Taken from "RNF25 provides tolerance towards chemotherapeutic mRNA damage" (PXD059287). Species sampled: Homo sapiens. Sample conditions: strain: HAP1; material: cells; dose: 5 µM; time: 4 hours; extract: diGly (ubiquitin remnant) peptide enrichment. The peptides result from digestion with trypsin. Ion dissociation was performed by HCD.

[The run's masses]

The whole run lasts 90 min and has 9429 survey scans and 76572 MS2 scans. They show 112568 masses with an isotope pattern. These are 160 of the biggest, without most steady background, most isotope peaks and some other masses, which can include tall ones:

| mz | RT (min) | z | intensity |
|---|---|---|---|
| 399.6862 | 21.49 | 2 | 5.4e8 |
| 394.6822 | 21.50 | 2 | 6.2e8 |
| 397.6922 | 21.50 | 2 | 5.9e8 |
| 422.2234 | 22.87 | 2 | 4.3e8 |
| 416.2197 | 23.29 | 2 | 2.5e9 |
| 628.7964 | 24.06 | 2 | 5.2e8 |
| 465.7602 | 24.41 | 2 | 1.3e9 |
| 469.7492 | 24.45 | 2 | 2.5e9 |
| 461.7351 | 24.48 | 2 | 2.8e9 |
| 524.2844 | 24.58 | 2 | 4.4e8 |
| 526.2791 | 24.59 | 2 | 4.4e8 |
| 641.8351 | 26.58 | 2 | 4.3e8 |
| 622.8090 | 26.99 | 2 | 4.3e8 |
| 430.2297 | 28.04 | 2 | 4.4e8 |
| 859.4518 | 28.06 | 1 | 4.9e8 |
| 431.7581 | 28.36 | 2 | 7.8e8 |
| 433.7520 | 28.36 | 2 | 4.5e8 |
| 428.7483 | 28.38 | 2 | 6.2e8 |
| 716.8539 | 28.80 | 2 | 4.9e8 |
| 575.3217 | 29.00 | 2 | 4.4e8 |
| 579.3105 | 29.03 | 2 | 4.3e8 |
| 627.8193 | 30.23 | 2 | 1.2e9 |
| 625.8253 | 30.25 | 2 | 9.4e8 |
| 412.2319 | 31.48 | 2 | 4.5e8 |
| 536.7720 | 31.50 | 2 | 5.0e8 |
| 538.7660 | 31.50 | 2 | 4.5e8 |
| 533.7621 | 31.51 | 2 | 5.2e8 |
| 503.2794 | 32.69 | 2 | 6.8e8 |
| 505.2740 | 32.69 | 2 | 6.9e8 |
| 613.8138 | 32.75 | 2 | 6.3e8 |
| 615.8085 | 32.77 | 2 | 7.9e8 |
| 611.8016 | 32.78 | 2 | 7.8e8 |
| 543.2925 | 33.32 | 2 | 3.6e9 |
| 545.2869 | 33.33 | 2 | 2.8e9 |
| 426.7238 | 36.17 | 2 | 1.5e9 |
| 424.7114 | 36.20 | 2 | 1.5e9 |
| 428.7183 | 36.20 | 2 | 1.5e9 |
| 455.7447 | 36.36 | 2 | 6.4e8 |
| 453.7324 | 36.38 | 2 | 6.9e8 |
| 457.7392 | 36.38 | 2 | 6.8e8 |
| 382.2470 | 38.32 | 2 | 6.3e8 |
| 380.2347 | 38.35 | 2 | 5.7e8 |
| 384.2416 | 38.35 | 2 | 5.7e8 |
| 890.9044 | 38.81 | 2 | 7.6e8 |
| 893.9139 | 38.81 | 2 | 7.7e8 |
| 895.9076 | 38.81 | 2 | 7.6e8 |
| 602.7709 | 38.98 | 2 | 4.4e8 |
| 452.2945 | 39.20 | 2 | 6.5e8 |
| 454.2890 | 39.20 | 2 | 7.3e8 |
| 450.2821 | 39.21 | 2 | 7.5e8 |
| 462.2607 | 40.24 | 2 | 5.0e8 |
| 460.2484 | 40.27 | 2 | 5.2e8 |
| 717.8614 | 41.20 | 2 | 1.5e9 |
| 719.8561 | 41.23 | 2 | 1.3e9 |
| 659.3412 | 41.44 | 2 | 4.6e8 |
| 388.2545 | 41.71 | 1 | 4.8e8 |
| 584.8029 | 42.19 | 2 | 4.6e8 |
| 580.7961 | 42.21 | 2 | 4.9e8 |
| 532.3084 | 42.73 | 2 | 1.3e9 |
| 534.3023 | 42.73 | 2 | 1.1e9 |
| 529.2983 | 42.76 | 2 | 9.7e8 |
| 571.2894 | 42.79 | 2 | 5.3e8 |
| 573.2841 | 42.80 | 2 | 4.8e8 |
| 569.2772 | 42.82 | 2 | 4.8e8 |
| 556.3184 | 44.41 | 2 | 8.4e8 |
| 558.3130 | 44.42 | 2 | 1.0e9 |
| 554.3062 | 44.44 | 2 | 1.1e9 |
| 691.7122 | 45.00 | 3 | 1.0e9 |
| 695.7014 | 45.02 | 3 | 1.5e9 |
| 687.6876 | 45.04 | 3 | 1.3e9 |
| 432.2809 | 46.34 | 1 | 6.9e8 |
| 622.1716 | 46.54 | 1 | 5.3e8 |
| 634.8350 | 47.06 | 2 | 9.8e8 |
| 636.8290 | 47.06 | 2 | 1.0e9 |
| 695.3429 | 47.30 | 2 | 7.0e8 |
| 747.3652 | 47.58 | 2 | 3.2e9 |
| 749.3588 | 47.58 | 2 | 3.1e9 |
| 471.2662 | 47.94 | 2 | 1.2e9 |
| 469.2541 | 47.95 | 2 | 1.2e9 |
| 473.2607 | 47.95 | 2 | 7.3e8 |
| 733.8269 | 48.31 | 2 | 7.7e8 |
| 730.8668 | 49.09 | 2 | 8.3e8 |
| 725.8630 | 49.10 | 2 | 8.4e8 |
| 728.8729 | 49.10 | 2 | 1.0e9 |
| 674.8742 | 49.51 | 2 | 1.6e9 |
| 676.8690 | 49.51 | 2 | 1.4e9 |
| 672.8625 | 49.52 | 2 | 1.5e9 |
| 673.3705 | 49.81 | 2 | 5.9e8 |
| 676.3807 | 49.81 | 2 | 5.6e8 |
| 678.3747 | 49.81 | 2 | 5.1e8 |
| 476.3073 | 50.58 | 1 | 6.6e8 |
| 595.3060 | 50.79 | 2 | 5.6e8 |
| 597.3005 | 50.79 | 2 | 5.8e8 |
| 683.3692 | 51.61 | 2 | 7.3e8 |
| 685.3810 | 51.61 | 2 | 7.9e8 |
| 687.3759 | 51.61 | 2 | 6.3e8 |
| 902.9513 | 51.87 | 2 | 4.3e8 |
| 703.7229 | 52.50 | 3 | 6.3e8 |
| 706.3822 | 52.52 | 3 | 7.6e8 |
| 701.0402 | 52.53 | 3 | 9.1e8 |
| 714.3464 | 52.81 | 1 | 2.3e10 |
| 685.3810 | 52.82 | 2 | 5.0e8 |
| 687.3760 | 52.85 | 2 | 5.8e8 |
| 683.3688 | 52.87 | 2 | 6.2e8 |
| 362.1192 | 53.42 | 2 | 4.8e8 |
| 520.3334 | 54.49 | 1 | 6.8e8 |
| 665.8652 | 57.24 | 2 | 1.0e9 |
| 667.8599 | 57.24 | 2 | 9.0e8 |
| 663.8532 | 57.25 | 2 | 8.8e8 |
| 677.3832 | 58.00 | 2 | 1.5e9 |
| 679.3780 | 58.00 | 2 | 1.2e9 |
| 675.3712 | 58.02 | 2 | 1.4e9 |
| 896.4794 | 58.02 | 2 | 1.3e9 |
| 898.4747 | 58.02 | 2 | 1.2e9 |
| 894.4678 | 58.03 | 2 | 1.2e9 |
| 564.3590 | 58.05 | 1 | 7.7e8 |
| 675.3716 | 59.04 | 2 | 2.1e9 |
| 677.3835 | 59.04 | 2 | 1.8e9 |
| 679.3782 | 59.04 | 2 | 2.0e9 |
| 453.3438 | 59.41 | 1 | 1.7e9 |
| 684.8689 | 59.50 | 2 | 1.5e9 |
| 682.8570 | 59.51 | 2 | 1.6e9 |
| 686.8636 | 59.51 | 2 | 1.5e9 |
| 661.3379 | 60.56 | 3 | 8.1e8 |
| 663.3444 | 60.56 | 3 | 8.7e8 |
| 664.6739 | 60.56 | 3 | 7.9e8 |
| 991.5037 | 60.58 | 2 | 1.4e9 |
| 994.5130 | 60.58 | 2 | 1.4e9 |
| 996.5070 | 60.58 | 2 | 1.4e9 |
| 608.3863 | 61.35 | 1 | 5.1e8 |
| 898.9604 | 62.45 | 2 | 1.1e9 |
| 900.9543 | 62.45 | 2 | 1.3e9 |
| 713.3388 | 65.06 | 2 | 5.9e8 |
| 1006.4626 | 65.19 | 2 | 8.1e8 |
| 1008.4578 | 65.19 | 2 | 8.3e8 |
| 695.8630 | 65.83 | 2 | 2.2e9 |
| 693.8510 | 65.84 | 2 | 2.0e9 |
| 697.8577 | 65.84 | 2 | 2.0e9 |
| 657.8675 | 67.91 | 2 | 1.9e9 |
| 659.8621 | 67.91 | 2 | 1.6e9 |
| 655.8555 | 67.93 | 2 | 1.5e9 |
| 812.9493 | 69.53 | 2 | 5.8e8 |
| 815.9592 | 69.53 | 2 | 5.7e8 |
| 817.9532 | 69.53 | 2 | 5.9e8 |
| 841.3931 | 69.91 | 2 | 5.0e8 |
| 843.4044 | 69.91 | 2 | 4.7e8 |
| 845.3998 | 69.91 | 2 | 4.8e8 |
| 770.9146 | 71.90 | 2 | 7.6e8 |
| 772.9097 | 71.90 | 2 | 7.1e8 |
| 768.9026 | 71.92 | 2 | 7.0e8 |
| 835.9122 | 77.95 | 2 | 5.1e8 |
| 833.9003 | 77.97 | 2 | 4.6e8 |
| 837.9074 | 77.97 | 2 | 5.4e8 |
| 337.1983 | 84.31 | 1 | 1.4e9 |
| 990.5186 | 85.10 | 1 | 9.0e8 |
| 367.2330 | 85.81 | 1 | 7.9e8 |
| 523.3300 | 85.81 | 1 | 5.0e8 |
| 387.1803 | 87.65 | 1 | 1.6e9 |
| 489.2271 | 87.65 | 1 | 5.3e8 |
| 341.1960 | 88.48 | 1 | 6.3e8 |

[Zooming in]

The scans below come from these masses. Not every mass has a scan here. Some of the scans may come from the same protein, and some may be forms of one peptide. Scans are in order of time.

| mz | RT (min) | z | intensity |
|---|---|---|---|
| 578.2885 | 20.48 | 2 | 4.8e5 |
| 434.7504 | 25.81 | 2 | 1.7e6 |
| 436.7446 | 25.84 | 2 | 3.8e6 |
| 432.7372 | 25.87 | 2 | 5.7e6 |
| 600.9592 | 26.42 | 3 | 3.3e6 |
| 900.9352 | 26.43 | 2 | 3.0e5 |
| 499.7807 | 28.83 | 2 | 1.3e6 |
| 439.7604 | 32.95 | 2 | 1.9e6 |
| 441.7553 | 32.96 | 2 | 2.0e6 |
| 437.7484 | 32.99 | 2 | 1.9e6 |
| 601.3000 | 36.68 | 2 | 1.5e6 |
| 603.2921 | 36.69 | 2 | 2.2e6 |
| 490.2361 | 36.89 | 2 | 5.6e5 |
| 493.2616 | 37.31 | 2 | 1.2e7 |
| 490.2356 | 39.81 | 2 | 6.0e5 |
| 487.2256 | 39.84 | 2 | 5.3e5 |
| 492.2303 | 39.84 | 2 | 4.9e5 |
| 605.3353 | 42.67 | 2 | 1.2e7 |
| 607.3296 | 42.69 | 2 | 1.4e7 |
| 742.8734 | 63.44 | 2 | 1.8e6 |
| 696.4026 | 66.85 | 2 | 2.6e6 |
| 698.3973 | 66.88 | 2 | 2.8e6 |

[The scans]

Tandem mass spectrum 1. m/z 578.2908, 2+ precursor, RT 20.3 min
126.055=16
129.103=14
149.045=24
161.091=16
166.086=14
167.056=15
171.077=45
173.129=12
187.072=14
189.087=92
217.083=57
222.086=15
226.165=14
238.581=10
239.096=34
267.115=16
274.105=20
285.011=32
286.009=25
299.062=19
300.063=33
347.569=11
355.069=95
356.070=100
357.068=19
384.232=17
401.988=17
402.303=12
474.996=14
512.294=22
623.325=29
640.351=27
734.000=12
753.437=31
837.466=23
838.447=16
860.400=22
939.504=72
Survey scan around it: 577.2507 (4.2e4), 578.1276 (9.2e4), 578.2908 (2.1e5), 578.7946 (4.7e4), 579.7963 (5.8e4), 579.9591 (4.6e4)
Marked peaks: 189.09 a(2), 939.50 y(9), 217.08 b(2), 753.44 y(7), 623.33 y(6)-NH3, 640.35 y(6), 512.29 y(5), 274.11 b(3), 384.23 y(4), 226.17 y(2)
Plausible peptides: {"SEGELQQASAK(+8.01)": "secure"}
Source protein: Golgin subfamily A member 4 (GOLGA4, Q13439)

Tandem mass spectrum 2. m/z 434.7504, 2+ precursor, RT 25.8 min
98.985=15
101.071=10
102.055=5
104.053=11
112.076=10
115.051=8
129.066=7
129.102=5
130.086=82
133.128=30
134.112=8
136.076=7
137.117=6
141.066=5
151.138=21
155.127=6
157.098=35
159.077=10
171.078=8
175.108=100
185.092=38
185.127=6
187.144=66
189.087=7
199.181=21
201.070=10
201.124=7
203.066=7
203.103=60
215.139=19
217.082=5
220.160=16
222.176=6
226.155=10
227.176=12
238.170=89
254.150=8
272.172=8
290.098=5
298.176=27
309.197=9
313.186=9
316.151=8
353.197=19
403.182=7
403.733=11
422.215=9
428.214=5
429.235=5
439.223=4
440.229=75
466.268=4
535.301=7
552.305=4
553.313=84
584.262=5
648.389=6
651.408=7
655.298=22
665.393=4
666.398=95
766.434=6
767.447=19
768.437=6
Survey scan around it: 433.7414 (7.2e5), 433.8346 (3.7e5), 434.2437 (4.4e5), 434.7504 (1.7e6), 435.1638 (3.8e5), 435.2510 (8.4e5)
Marked peaks: 175.11 a(2), 666.40 y(6), 238.17 y(2), 553.31 y(5), 440.23 y(4), 187.14 internal TL-CO, 203.10 b(2), 185.09 b(2)-H2O, 133.13 y(1)-H2O, 298.18 b(3)-H2O, 151.14 y(1), 199.18 internal LI-CO, 215.14 internal TL, 767.45 y(7), 353.20 y(3), 220.16 y(2)-H2O, 227.18 internal LI, 422.22 y(4)-H2O, 134.11 y(1)-NH3, 316.15 internal ISD, 535.30 y(5)-H2O, 203.07 internal SD, 201.12 internal IS, 403.18 internal ISDS, 648.39 y(6)-H2O, 290.10 internal SDS, 429.24 internal LISD
Plausible peptides: {"TTLISDSK(+4.03)": "secure"}
Source protein: Golgin subfamily A member 4 (GOLGA4, Q13439)

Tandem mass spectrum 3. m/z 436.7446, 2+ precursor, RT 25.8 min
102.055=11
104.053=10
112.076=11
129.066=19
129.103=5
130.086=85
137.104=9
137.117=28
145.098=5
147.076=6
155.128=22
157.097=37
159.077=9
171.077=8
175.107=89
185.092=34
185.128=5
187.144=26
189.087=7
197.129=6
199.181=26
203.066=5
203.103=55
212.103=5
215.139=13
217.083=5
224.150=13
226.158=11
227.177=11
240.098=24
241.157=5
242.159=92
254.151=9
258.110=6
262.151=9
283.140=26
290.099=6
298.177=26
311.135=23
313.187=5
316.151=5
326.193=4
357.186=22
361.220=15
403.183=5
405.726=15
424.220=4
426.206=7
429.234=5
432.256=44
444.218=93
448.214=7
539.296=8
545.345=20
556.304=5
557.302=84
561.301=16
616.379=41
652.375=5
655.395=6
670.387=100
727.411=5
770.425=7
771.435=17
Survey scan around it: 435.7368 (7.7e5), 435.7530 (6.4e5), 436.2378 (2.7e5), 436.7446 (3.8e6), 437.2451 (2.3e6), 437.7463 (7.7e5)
Compared with scan 2, the neutral mass is about 3.99 Da heavier. The peaks in common include scan 2's b(2). Shifted by that mass: scan 2's y(1) to 155.13, y(2) to 242.16, y(3) to 357.19, y(4) to 444.22, y(5) to 557.30.
Marked peaks: 670.39 y(6), 444.22 y(4), 242.16 y(2), 175.11 a(2), 557.30 y(5), 203.10 b(2), 185.09 b(2)-H2O, 137.12 y(1)-H2O, 199.18 internal LI-CO, 298.18 b(3)-H2O, 187.14 internal TL-CO, 155.13 y(1), 357.19 y(3), 771.44 y(7), 215.14 internal TL, 224.15 y(2)-H2O, 227.18 internal LI, 539.30 y(5)-H2O, 426.21 y(4)-H2O, 197.13 internal TL-H2O, 290.10 internal SDS, 316.15 internal ISD, 203.07 internal SD, 652.38 y(6)-H2O, 403.18 internal ISDS, 429.23 internal LISD
Plausible peptides: {"TTLISDSK(+8.01)": "secure"}
Source protein: Golgin subfamily A member 4 (GOLGA4, Q13439)

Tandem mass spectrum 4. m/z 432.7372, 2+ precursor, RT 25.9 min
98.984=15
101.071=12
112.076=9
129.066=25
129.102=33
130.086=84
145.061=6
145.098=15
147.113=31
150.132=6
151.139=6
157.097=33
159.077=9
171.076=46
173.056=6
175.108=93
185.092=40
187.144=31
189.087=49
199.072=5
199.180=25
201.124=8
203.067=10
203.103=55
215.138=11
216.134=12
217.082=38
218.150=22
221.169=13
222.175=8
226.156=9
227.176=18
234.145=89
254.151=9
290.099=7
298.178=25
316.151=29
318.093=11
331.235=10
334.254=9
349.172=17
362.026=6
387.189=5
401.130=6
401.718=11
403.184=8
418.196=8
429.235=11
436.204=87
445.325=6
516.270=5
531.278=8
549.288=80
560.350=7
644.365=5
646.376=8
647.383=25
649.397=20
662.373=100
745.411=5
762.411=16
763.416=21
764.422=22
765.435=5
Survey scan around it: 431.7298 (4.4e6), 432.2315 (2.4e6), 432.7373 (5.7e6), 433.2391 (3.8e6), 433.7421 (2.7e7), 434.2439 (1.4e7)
Compared with scan 2, the neutral mass is about 4.03 Da lighter. Shared peaks include scan 2's b(2). Shifted by that mass: that scan's y(1) to 147.11, y(2) to 234.15, y(3) to 349.17, y(4) to 436.20, y(5) to 549.29.
Marked peaks: 662.37 y(6), 175.11 a(2), 234.15 y(2), 436.20 y(4), 130.09 y(1)-NH3, 549.29 y(5), 203.10 b(2), 185.09 b(2)-H2O, 129.10 y(1)-H2O, 187.14 internal TL-CO, 147.11 y(1), 316.15 internal ISD, 298.18 b(3)-H2O, 199.18 internal LI-CO, 763.42 y(7), 227.18 internal LI, 349.17 y(3), 216.13 y(2)-H2O, 429.24 internal LISD, 215.14 internal TL, 203.07 internal SD, 418.20 y(4)-H2O, 403.18 internal ISDS, 201.12 internal IS, 531.28 y(5)-H2O, 290.10 internal SDS, 644.37 y(6)-H2O, 745.41 y(7)-H2O
Plausible peptides: {"TTLISDSK": "secure"}
Source protein: Golgin subfamily A member 4 (GOLGA4, Q13439)

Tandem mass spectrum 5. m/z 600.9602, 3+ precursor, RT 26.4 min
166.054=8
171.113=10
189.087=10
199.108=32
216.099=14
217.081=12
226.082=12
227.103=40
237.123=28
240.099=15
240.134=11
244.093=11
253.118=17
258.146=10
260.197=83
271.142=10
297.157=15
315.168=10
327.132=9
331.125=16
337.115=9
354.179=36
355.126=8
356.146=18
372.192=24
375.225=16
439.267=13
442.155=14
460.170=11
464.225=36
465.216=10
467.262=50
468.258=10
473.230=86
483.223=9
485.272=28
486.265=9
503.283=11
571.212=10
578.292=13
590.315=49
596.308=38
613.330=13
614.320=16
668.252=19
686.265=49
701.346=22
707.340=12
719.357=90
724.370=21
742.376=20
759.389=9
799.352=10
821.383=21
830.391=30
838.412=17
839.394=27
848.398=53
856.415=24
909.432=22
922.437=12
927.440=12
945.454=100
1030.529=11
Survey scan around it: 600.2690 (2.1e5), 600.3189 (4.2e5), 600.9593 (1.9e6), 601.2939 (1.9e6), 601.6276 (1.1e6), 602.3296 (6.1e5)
Marked peaks: 945.45 y(8), 719.36 y(6), 473.23 y(8)++, 260.20 y(2), 848.40 y(7), 467.26 b(3)-H2O, 590.32 y(5), 686.27 internal PEESQD, 227.10 internal PE, 596.31 b(4)-H2O, 464.23 y(8)-H2O++, 354.18 b(2)-H2O, 199.11 internal PE-CO, 830.39 y(7)-H2O, 485.27 b(3), 839.39 b(6)-NH3, 856.42 b(6), 372.19 b(2), 701.35 y(6)-H2O, 724.37 b(5)-H2O, 742.38 b(5), 356.15 internal PEE, 838.41 b(6)-H2O, 614.32 b(4), 331.13 internal SQD, 375.23 y(3), 216.10 internal SQ, 613.33 internal K(+114.04)LEQ, 927.44 y(8)-H2O, 217.08 internal ES, 503.28 y(4), 244.09 internal QD, 460.17 internal ESQD, 189.09 internal ES-CO
Plausible peptides: {"EK(+114.04)LEQNPEESQDIK": "secure"}
Source protein: POU domain, class 5, transcription factor 1 (POU5F1, Q01860)

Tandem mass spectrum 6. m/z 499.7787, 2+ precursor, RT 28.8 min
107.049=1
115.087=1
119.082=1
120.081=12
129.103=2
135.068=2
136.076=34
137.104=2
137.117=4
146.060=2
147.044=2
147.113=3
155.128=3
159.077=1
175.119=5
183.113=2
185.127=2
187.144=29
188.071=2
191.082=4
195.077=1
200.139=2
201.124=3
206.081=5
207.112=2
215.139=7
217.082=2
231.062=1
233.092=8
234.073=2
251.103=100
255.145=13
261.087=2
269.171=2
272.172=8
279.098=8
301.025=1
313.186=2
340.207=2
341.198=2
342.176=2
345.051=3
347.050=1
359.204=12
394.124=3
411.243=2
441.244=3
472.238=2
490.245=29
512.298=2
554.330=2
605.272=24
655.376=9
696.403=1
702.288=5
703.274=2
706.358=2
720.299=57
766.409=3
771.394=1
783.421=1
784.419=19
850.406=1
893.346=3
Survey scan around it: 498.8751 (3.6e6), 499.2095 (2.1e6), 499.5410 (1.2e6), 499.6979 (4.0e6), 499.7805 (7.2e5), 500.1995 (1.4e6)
Marked peaks: 187.14 a(2), 784.42 y(6), 655.38 y(5), 215.14 b(2), 766.41 y(6)-H2O, 441.24 y(3), 554.33 y(4), 185.13 y(1), 313.19 y(2)
Plausible peptides: {"TLETLQQR(+10.01)": "probable"}
Source protein: Golgin subfamily A member 4 (GOLGA4, Q13439)

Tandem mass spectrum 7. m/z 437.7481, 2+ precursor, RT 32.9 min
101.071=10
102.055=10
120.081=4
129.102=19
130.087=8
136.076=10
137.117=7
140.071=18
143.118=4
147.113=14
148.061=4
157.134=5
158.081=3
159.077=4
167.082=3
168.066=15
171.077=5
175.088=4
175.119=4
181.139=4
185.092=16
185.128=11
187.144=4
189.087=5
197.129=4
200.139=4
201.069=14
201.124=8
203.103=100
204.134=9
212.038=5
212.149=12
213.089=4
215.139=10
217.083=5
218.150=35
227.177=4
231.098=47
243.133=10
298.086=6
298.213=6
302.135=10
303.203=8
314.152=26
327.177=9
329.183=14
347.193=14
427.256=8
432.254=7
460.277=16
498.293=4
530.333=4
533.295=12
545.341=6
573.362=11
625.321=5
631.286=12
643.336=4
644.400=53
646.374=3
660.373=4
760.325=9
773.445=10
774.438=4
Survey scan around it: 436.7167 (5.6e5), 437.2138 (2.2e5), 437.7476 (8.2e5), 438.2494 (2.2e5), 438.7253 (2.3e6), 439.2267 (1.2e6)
Marked peaks: 203.10 a(2), 644.40 y(6), 231.10 b(2), 218.15 y(2), 129.10 y(1)-H2O, 460.28 y(4), 329.18 y(3)-H2O, 147.11 y(1), 347.19 y(3), 573.36 y(5), 185.13 internal AL, 102.06 imm E, 773.45 y(7), 243.13 internal LE, 215.14 internal LE-CO, 302.14 b(3), 201.12 y(2)-NH3, 130.09 y(1)-NH3, 427.26 internal EALL, 298.21 internal ALL, 157.13 internal AL-CO, 200.14 y(2)-H2O, 213.09 b(2)-H2O, 227.18 internal LL
Plausible peptides: {"TEALLEAK": "secure"}
Source protein: Golgin subfamily A member 4 (GOLGA4, Q13439)

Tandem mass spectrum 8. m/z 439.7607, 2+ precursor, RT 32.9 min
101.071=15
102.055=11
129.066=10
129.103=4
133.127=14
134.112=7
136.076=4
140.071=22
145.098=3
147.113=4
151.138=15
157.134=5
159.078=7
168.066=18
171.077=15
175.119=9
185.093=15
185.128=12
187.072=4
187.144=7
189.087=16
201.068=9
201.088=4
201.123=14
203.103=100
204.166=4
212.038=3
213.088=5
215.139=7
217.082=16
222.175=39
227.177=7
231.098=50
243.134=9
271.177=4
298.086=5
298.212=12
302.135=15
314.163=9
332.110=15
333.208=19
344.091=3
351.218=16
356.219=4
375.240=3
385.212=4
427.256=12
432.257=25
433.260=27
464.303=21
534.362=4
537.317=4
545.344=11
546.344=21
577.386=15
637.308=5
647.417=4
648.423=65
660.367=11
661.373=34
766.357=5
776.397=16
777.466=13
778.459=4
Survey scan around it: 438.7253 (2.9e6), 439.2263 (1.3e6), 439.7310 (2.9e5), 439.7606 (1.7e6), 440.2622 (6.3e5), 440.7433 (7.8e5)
Against scan 7, this peptide measures about 4.03 Da heavier. Recurring here: scan 7's b(2) and b(3). Shifted by that mass: scan 7's y(1) to 151.14, y(2) to 222.18, y(3) to 351.22, y(4) to 464.30, y(5) to 577.39.
Marked peaks: 203.10 a(2), 648.42 y(6), 231.10 b(2), 222.18 y(2), 464.30 y(4), 333.21 y(3)-H2O, 351.22 y(3), 577.39 y(5), 302.14 b(3), 151.14 y(1), 133.13 y(1)-H2O, 777.47 y(7), 185.13 internal AL, 427.26 internal EALL, 298.21 internal ALL, 102.06 imm E, 243.13 internal LE, 215.14 internal LE-CO, 227.18 internal LL, 134.11 y(1)-NH3, 157.13 internal AL-CO, 213.09 b(2)-H2O, 356.22 internal LLE, 204.17 y(2)-H2O, 201.09 internal EA
Plausible peptides: {"TEALLEAK(+4.03)": "secure"}
Source protein: Golgin subfamily A member 4 (GOLGA4, Q13439)

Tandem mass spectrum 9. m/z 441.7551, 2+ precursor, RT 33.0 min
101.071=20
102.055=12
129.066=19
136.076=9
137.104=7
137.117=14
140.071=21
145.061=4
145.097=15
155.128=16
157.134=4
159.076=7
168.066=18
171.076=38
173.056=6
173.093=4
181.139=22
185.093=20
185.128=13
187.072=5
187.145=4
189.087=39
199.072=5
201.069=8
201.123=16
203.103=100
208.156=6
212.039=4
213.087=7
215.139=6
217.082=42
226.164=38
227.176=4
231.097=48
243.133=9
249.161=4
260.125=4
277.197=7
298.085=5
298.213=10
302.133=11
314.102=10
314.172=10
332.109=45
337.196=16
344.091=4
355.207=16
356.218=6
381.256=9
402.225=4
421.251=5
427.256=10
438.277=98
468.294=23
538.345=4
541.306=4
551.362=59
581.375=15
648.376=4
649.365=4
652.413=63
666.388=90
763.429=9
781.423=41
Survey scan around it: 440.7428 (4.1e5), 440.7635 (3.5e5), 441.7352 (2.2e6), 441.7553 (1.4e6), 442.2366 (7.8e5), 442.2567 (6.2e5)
Relative to scan 7, the neutral mass is about 8.01 Da heavier. Recurring here: that scan's b(2) and b(3). Shifted by that mass: that scan's y(1) to 155.13, y(2) to 226.16, y(3) to 355.21, y(4) to 468.29, y(5) to 581.38.
Marked peaks: 203.10 a(2), 652.41 y(6), 231.10 b(2), 226.16 y(2), 468.29 y(4), 337.20 y(3)-H2O, 155.13 y(1), 355.21 y(3), 581.38 y(5), 137.12 y(1)-H2O, 102.06 imm E, 302.13 b(3), 298.21 internal ALL, 314.17 internal EAL, 427.26 internal EALL, 213.09 b(2)-H2O, 208.16 y(2)-H2O, 356.22 internal LLE
Plausible peptides: {"TEALLEAK(+8.01)": "secure"}
Source protein: Golgin subfamily A member 4 (GOLGA4, Q13439)

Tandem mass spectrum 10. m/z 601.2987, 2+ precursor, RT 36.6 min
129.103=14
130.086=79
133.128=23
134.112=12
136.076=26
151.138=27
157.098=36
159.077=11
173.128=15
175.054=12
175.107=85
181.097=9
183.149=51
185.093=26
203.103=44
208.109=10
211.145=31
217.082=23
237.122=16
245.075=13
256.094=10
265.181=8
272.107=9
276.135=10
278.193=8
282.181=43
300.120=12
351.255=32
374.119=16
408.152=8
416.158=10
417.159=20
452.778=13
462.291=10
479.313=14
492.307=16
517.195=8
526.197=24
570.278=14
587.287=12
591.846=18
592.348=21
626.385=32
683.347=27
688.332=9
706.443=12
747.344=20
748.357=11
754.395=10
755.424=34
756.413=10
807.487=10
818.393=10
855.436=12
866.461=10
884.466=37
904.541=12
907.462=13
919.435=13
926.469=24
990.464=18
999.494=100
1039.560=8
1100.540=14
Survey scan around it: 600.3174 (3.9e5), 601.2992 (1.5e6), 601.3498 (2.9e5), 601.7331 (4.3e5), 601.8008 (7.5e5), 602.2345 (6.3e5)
Marked peaks: 999.49 y(8), 175.11 a(2), 203.10 b(2), 884.47 y(7), 755.42 y(6), 626.39 y(5), 351.26 y(3), 151.14 y(1), 185.09 b(2)-H2O, 133.13 y(1)-H2O, 374.12 internal DEE, 1100.54 y(9), 479.31 y(4), 300.12 b(3)-H2O, 134.11 y(1)-NH3, 462.29 y(4)-NH3, 866.46 y(7)-H2O
Plausible peptides: {"TTDEEFQSLK(+4.03)": "secure"}
Source protein: Golgin subfamily A member 4 (GOLGA4, Q13439)

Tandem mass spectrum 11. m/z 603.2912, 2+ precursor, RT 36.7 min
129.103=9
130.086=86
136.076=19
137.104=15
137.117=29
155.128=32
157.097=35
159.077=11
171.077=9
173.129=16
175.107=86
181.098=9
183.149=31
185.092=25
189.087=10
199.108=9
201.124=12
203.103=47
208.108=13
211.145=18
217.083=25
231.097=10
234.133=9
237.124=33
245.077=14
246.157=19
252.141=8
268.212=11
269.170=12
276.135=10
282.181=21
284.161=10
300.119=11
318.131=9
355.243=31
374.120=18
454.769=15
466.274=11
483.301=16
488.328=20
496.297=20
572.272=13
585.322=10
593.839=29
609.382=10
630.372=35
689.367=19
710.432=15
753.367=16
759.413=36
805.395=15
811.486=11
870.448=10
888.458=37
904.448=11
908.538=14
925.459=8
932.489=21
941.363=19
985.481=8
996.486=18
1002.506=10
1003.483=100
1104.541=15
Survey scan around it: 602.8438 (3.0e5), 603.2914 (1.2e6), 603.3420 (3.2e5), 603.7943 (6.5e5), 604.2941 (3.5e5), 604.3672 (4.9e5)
Relative to scan 10, this peptide measures about 3.98 Da heavier. The peaks in common include that scan's b(2). Moved by the same mass: scan 10's y(1) to 155.13, y(3) to 355.24, y(4) to 483.30, y(5) to 630.37, y(6) to 759.41.
Marked peaks: 1003.48 y(8), 175.11 a(2), 203.10 b(2), 888.46 y(7), 759.41 y(6), 630.37 y(5), 155.13 y(1), 355.24 y(3), 137.12 y(1)-H2O, 185.09 b(2)-H2O, 374.12 internal DEE, 483.30 y(4), 1104.54 y(9), 466.27 y(4)-NH3, 300.12 b(3)-H2O, 268.21 y(2), 870.45 y(7)-H2O, 318.13 b(3), 985.48 y(8)-H2O
Plausible peptides: {"TTDEEFQSLK(+8.01)": "secure"}
Source protein: Golgin subfamily A member 4 (GOLGA4, Q13439)

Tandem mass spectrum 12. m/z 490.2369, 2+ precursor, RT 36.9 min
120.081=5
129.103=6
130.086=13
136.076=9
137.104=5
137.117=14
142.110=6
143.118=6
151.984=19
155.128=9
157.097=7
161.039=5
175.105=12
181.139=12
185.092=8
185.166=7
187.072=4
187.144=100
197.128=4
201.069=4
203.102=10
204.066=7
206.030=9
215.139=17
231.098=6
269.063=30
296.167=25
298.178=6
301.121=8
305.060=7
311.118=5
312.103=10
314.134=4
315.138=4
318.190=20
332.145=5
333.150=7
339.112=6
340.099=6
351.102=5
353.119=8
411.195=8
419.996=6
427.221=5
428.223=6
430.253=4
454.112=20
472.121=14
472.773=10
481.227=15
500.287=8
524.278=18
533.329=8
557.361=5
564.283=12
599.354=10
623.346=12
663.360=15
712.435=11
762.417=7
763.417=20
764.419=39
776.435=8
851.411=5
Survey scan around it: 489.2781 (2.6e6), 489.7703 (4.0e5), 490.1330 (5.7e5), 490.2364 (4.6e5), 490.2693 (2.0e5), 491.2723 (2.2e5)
Marked peaks: 296.17 y(2), 524.28 y(4), 481.23 prec-H2O++, 623.35 y(5), 181.14 y(1), 411.20 y(3), 340.10 b(2)-NH3, 339.11 b(2)-H2O, 851.41 y(6)
Plausible peptides: {"QC[+125.0477]VIDDR[+6.0201]": "probable"}
Source protein: Ras-related protein R-Ras2 (RRAS2, P62070)

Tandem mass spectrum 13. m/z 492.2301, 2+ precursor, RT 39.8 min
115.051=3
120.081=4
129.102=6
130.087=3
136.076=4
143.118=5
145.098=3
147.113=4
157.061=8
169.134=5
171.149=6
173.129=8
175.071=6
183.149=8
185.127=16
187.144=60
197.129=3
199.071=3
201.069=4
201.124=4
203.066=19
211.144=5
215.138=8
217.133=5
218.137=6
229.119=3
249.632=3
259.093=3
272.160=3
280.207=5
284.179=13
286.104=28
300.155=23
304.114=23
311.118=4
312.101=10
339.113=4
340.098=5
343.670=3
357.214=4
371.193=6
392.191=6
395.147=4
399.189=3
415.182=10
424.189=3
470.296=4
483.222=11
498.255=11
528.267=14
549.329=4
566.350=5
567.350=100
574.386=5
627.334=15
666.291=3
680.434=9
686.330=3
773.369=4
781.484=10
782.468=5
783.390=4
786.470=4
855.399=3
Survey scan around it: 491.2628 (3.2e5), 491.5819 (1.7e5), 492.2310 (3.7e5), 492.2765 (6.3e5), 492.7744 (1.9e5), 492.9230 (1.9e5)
Against scan 12, this peptide measures about 3.99 Da heavier. Shifted by that mass: scan 12's y(1) to 185.13, y(2) to 300.16, y(3) to 415.18, y(4) to 528.27, y(5) to 627.33.
Marked peaks: 300.16 y(2), 185.13 y(1), 627.33 y(5), 528.27 y(4), 483.22 prec-H2O++, 415.18 y(3), 340.10 b(2)-NH3, 339.11 b(2)-H2O, 855.40 y(6), 666.29 b(5)-H2O
Plausible peptides: {"QC[+125.0477]VIDDR[+10.0083]": "probable"}
Source protein: Ras-related protein R-Ras2 (RRAS2, P62070)

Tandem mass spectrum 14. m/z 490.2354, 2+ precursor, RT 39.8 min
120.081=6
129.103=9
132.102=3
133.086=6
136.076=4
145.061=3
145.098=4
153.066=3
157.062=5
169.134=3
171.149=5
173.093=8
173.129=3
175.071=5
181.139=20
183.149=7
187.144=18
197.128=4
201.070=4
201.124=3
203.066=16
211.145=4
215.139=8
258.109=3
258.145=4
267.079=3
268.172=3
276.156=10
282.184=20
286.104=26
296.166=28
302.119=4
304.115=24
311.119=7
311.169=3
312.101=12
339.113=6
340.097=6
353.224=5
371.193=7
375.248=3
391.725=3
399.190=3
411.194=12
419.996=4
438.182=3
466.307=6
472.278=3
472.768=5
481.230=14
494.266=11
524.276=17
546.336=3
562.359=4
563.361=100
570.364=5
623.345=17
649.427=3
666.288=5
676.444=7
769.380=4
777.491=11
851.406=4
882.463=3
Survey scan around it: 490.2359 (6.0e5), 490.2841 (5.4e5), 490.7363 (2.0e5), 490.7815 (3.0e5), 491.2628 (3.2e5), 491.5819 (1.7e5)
The same precursor as scan 12, but 3 min later. The peaks in common include that scan's y(1), y(2), y(3), y(4), y(5) and y(6).
Marked peaks: 296.17 y(2), 181.14 y(1), 524.28 y(4), 623.35 y(5), 481.23 prec-H2O++, 411.19 y(3), 339.11 b(2)-H2O, 340.10 b(2)-NH3, 666.29 b(5)-H2O, 851.41 y(6), 438.18 b(3)-H2O
Plausible peptides: {"QC[+125.0477]VIDDR[+6.0201]": "probable"}
Source protein: Ras-related protein R-Ras2 (RRAS2, P62070)

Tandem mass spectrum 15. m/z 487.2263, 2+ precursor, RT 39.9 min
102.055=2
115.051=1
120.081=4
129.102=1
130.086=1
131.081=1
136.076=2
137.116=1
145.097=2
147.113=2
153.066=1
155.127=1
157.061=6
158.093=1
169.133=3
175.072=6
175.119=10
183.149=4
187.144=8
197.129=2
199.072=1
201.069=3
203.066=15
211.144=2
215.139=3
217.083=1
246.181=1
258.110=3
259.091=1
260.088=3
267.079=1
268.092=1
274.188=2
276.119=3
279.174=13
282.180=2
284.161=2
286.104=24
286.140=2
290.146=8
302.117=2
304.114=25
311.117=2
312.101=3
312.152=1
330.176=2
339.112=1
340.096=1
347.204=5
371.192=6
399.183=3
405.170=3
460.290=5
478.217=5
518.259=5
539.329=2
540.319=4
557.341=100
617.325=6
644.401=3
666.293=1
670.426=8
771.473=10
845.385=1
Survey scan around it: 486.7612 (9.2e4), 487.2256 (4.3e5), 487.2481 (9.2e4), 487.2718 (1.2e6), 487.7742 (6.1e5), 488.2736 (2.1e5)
Compared with scan 14, this peptide measures about 6.02 Da lighter. Moved by the same mass: scan 14's y(1) to 175.12, y(2) to 290.15, y(3) to 405.17, y(4) to 518.26, y(5) to 617.33.
Marked peaks: 175.12 y(1), 290.15 y(2), 617.33 y(5), 478.22 prec-H2O++, 518.26 y(4), 405.17 y(3), 158.09 y(1)-NH3, 340.10 b(2)-NH3, 666.29 b(5)-H2O, 339.11 b(2)-H2O, 845.39 y(6)
Plausible peptides: {"QC[+125.0477]VIDDR": "probable"}
Source protein: Ras-related protein R-Ras2 (RRAS2, P62070)
Probable co-eluting peptide: SDTLPLATR [z=2] - 203.07 b(2), 304.11 b(3), 347.20 y(3), 460.29 y(4), 557.34 y(5), 670.43 y(6), 771.47 y(7)

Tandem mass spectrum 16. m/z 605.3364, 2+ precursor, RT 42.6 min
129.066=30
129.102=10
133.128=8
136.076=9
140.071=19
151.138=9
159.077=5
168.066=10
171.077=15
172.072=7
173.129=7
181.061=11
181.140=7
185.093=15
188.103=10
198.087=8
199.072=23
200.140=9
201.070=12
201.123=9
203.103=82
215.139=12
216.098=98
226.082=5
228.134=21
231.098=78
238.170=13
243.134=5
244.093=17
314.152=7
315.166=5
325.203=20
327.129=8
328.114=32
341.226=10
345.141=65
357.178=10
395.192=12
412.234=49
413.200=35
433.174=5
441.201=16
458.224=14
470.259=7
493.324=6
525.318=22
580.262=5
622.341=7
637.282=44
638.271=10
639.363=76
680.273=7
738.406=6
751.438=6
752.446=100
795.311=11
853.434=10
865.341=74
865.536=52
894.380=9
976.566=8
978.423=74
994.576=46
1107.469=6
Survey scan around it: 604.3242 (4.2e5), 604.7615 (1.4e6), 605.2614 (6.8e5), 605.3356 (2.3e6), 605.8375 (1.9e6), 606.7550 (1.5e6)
Marked peaks: 752.45 y(7), 216.10 b(2), 639.36 y(6), 345.14 b(3), 865.54 y(8), 412.23 y(4), 994.58 y(9), 328.11 b(3)-NH3, 199.07 b(2)-NH3, 525.32 y(5), 228.13 internal IN, 325.20 y(3), 244.09 internal NE, 441.20 b(4)-NH3, 458.22 b(4), 238.17 y(2), 215.14 internal EL-CO, 357.18 internal NEL, 188.10 a(2), 201.12 internal IS, 200.14 internal IN-CO, 151.14 y(1), 976.57 y(9)-H2O, 327.13 b(3)-H2O, 133.13 y(1)-H2O, 198.09 b(2)-H2O, 173.13 internal IS-CO, 470.26 internal NELI, 622.34 y(6)-NH3, 226.08 internal NE-H2O, 243.13 internal EL, 315.17 internal NIS
Plausible peptides: {"TNELINISSSK(+4.03)": "secure"}
Source protein: Golgin subfamily A member 4 (GOLGA4, Q13439)

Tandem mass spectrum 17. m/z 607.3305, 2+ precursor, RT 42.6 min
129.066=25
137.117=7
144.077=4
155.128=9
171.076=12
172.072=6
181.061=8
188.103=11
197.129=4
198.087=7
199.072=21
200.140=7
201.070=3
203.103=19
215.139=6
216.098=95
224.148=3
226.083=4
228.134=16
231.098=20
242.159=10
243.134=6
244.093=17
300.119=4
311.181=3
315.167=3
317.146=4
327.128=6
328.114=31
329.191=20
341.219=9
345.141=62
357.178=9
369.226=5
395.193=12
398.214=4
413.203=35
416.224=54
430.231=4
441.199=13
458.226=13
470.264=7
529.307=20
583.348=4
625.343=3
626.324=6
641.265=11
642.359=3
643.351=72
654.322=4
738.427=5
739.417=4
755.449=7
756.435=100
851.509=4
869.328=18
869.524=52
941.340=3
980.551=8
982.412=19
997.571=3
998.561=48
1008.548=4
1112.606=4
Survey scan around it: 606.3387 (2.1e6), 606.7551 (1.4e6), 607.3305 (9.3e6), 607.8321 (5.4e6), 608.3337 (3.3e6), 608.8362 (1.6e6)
Against scan 16, the neutral mass is about 3.99 Da heavier. Recurring here: that scan's b(2), b(3) and b(4). Shifted by that mass: that scan's y(1) to 155.13, y(2) to 242.16, y(3) to 329.19, y(4) to 416.22, y(5) to 529.31.
Marked peaks: 756.44 y(7), 216.10 b(2), 643.35 y(6), 345.14 b(3), 416.22 y(4), 869.52 y(8), 998.56 y(9), 328.11 b(3)-NH3, 199.07 b(2)-NH3, 529.31 y(5), 329.19 y(3), 244.09 internal NE, 228.13 internal IN, 441.20 b(4)-NH3, 458.23 b(4), 188.10 a(2), 242.16 y(2), 357.18 internal NEL, 341.22 internal LIN, 155.13 y(1), 980.55 y(9)-H2O, 137.12 y(1)-H2O, 198.09 b(2)-H2O, 200.14 internal IN-CO, 470.26 internal NELI, 327.13 b(3)-H2O, 215.14 internal EL-CO, 243.13 internal EL, 626.32 y(6)-NH3, 738.43 y(7)-H2O, 226.08 internal NE-H2O, 317.15 a(3), 398.21 y(4)-H2O, 1112.61 y(10), 851.51 y(8)-H2O, 430.23 a(4), 625.34 y(6)-H2O, 224.15 y(2)-H2O, 311.18 y(3)-H2O, 315.17 internal NIS
Plausible peptides: {"TNELINISSSK(+8.01)": "secure"}
Source protein: Golgin subfamily A member 4 (GOLGA4, Q13439)

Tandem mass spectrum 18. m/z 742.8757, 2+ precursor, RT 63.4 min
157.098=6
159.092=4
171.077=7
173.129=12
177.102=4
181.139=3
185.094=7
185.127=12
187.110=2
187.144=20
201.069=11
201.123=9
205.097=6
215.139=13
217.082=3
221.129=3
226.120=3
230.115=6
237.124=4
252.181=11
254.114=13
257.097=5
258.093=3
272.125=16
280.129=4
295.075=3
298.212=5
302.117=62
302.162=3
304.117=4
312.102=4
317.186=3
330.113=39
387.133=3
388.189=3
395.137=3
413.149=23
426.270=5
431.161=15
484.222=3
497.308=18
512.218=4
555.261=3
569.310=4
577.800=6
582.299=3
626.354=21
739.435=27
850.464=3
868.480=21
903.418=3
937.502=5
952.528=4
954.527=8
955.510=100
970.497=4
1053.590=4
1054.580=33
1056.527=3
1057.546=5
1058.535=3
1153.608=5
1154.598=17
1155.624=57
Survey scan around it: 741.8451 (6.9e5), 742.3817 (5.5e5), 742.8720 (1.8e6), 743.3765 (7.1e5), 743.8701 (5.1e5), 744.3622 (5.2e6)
Marked peaks: 955.51 y(8), 302.12 a(2), 1155.62 y(10), 330.11 b(2), 1054.58 y(9), 739.44 y(6), 413.15 b(3)-H2O, 868.48 y(7), 626.35 y(5), 497.31 y(4), 431.16 b(3), 185.13 y(1), 173.13 internal TV-CO, 201.12 internal TV, 298.21 y(2), 426.27 y(3), 937.50 y(8)-H2O, 512.22 b(4)-H2O, 312.10 b(2)-H2O, 569.31 y(10)-H2O++, 217.08 internal SE, 850.46 y(7)-H2O, 187.11 internal VS
Plausible peptides: {"TC[+125.0477]TVSELEAQLR[+10.0083]": "probable"}
Source protein: Golgin subfamily A member 4 (GOLGA4, Q13439)

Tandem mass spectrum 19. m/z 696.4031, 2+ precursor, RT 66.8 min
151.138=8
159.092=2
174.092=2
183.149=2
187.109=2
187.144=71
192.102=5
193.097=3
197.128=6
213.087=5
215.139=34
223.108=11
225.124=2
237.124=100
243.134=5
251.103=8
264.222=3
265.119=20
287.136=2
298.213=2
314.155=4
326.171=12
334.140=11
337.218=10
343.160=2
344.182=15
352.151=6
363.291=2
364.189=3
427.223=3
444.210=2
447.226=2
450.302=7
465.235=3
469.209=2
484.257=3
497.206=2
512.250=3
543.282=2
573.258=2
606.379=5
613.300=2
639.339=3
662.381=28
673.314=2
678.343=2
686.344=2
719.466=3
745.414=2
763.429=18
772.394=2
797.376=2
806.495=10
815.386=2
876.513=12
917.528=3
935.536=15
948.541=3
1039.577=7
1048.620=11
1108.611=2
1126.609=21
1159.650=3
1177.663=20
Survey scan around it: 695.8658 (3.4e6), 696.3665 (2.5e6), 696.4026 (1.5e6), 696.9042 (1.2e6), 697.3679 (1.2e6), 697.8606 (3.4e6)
Marked peaks: 187.14 a(2), 215.14 b(2), 1177.66 y(10), 935.54 y(8), 344.18 b(3), 326.17 b(3)-H2O, 1048.62 y(9), 806.50 y(7), 151.14 y(1), 197.13 b(2)-H2O, 606.38 y(5), 264.22 y(2), 719.47 y(6), 1159.65 y(10)-H2O, 917.53 y(8)-H2O, 343.16 internal NEV, 444.21 internal ESLN, 363.29 y(3)
Plausible peptides: {"TIEIESLNEVLK(+4.03)": "secure"}
Source protein: Golgin subfamily A member 4 (GOLGA4, Q13439)

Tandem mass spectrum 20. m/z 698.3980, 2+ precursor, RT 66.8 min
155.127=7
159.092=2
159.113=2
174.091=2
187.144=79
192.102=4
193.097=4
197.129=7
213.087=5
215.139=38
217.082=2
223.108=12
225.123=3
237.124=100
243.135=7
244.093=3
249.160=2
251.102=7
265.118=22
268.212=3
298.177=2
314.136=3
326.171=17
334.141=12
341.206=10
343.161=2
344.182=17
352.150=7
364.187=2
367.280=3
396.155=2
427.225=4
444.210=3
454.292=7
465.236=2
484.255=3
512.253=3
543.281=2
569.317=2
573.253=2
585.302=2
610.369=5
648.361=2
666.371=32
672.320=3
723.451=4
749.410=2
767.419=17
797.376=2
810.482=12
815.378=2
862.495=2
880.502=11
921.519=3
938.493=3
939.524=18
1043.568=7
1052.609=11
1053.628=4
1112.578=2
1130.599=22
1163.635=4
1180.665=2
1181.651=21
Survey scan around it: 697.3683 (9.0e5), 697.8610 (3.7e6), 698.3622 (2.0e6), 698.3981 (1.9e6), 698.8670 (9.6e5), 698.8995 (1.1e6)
Relative to scan 19, this peptide measures about 3.99 Da heavier. Recurring here: that scan's b(2) and b(3). Shifted by that mass: that scan's y(1) to 155.13, y(2) to 268.21, y(3) to 367.28, y(5) to 610.37, y(6) to 723.45.
Marked peaks: 187.14 a(2), 215.14 b(2), 1181.65 y(10), 939.52 y(8), 344.18 b(3), 326.17 b(3)-H2O, 810.48 y(7), 1052.61 y(9), 155.13 y(1), 243.14 internal IE, 197.13 b(2)-H2O, 610.37 y(5), 723.45 y(6), 1163.64 y(10)-H2O, 444.21 internal ESLN, 921.52 y(8)-H2O, 244.09 internal NE, 268.21 y(2), 367.28 y(3), 225.12 internal IE-H2O, 343.16 internal NEV, 217.08 internal ES
Plausible peptides: {"TIEIESLNEVLK(+8.01)": "secure"}
Source protein: Golgin subfamily A member 4 (GOLGA4, Q13439)

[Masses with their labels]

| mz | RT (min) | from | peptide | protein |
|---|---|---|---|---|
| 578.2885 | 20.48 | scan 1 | SEGELQQASAK(+8.01) | GOLGA4 |
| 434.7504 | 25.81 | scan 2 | TTLISDSK(+4.03) | GOLGA4 |
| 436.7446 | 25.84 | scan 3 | TTLISDSK(+8.01) | GOLGA4 |
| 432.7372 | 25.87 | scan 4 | TTLISDSK | GOLGA4 |
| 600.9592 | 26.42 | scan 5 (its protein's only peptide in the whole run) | EK(+114.04)LEQNPEESQDIK | POU5F1 (rests on one peptide) |
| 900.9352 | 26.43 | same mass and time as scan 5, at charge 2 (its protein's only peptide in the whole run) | EK(+114.04)LEQNPEESQDIK | POU5F1 (rests on one peptide) |
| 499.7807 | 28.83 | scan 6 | TLETLQQR(+10.01) | GOLGA4 |
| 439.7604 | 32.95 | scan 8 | TEALLEAK(+4.03) | GOLGA4 |
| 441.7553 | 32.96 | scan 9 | TEALLEAK(+8.01) | GOLGA4 |
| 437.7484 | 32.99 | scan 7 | TEALLEAK | GOLGA4 |
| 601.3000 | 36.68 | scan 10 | TTDEEFQSLK(+4.03) | GOLGA4 |
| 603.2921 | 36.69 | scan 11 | TTDEEFQSLK(+8.01) | GOLGA4 |
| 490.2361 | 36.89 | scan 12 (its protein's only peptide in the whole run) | QC[+125.0477]VIDDR[+6.0201] | RRAS2 (rests on one peptide) |
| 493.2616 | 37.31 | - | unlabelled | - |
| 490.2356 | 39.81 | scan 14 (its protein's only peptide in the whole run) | QC[+125.0477]VIDDR[+6.0201] | RRAS2 (rests on one peptide) |
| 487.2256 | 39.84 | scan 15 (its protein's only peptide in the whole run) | QC[+125.0477]VIDDR | RRAS2 (rests on one peptide) |
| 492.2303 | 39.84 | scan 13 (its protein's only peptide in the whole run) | QC[+125.0477]VIDDR[+10.0083] | RRAS2 (rests on one peptide) |
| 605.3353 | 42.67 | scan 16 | TNELINISSSK(+4.03) | GOLGA4 |
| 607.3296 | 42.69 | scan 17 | TNELINISSSK(+8.01) | GOLGA4 |
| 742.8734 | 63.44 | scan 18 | TC[+125.0477]TVSELEAQLR[+10.0083] | GOLGA4 |
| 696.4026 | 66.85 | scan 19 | TIEIESLNEVLK(+4.03) | GOLGA4 |
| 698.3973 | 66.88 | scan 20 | TIEIESLNEVLK(+8.01) | GOLGA4 |

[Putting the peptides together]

- Scans 1, 2, 3, 4, 6, 7, 8, 9, 10, 11, 16, 17, 18, 19 and 20: 8 peptides of Golgin subfamily A member 4 (GOLGA4, Q13439). These scans cover residues 280-287, 789-799, 1180-1189, 1224-1242, 1268-1279, 1538-1549 and 2116-2123 of its 2230 residues.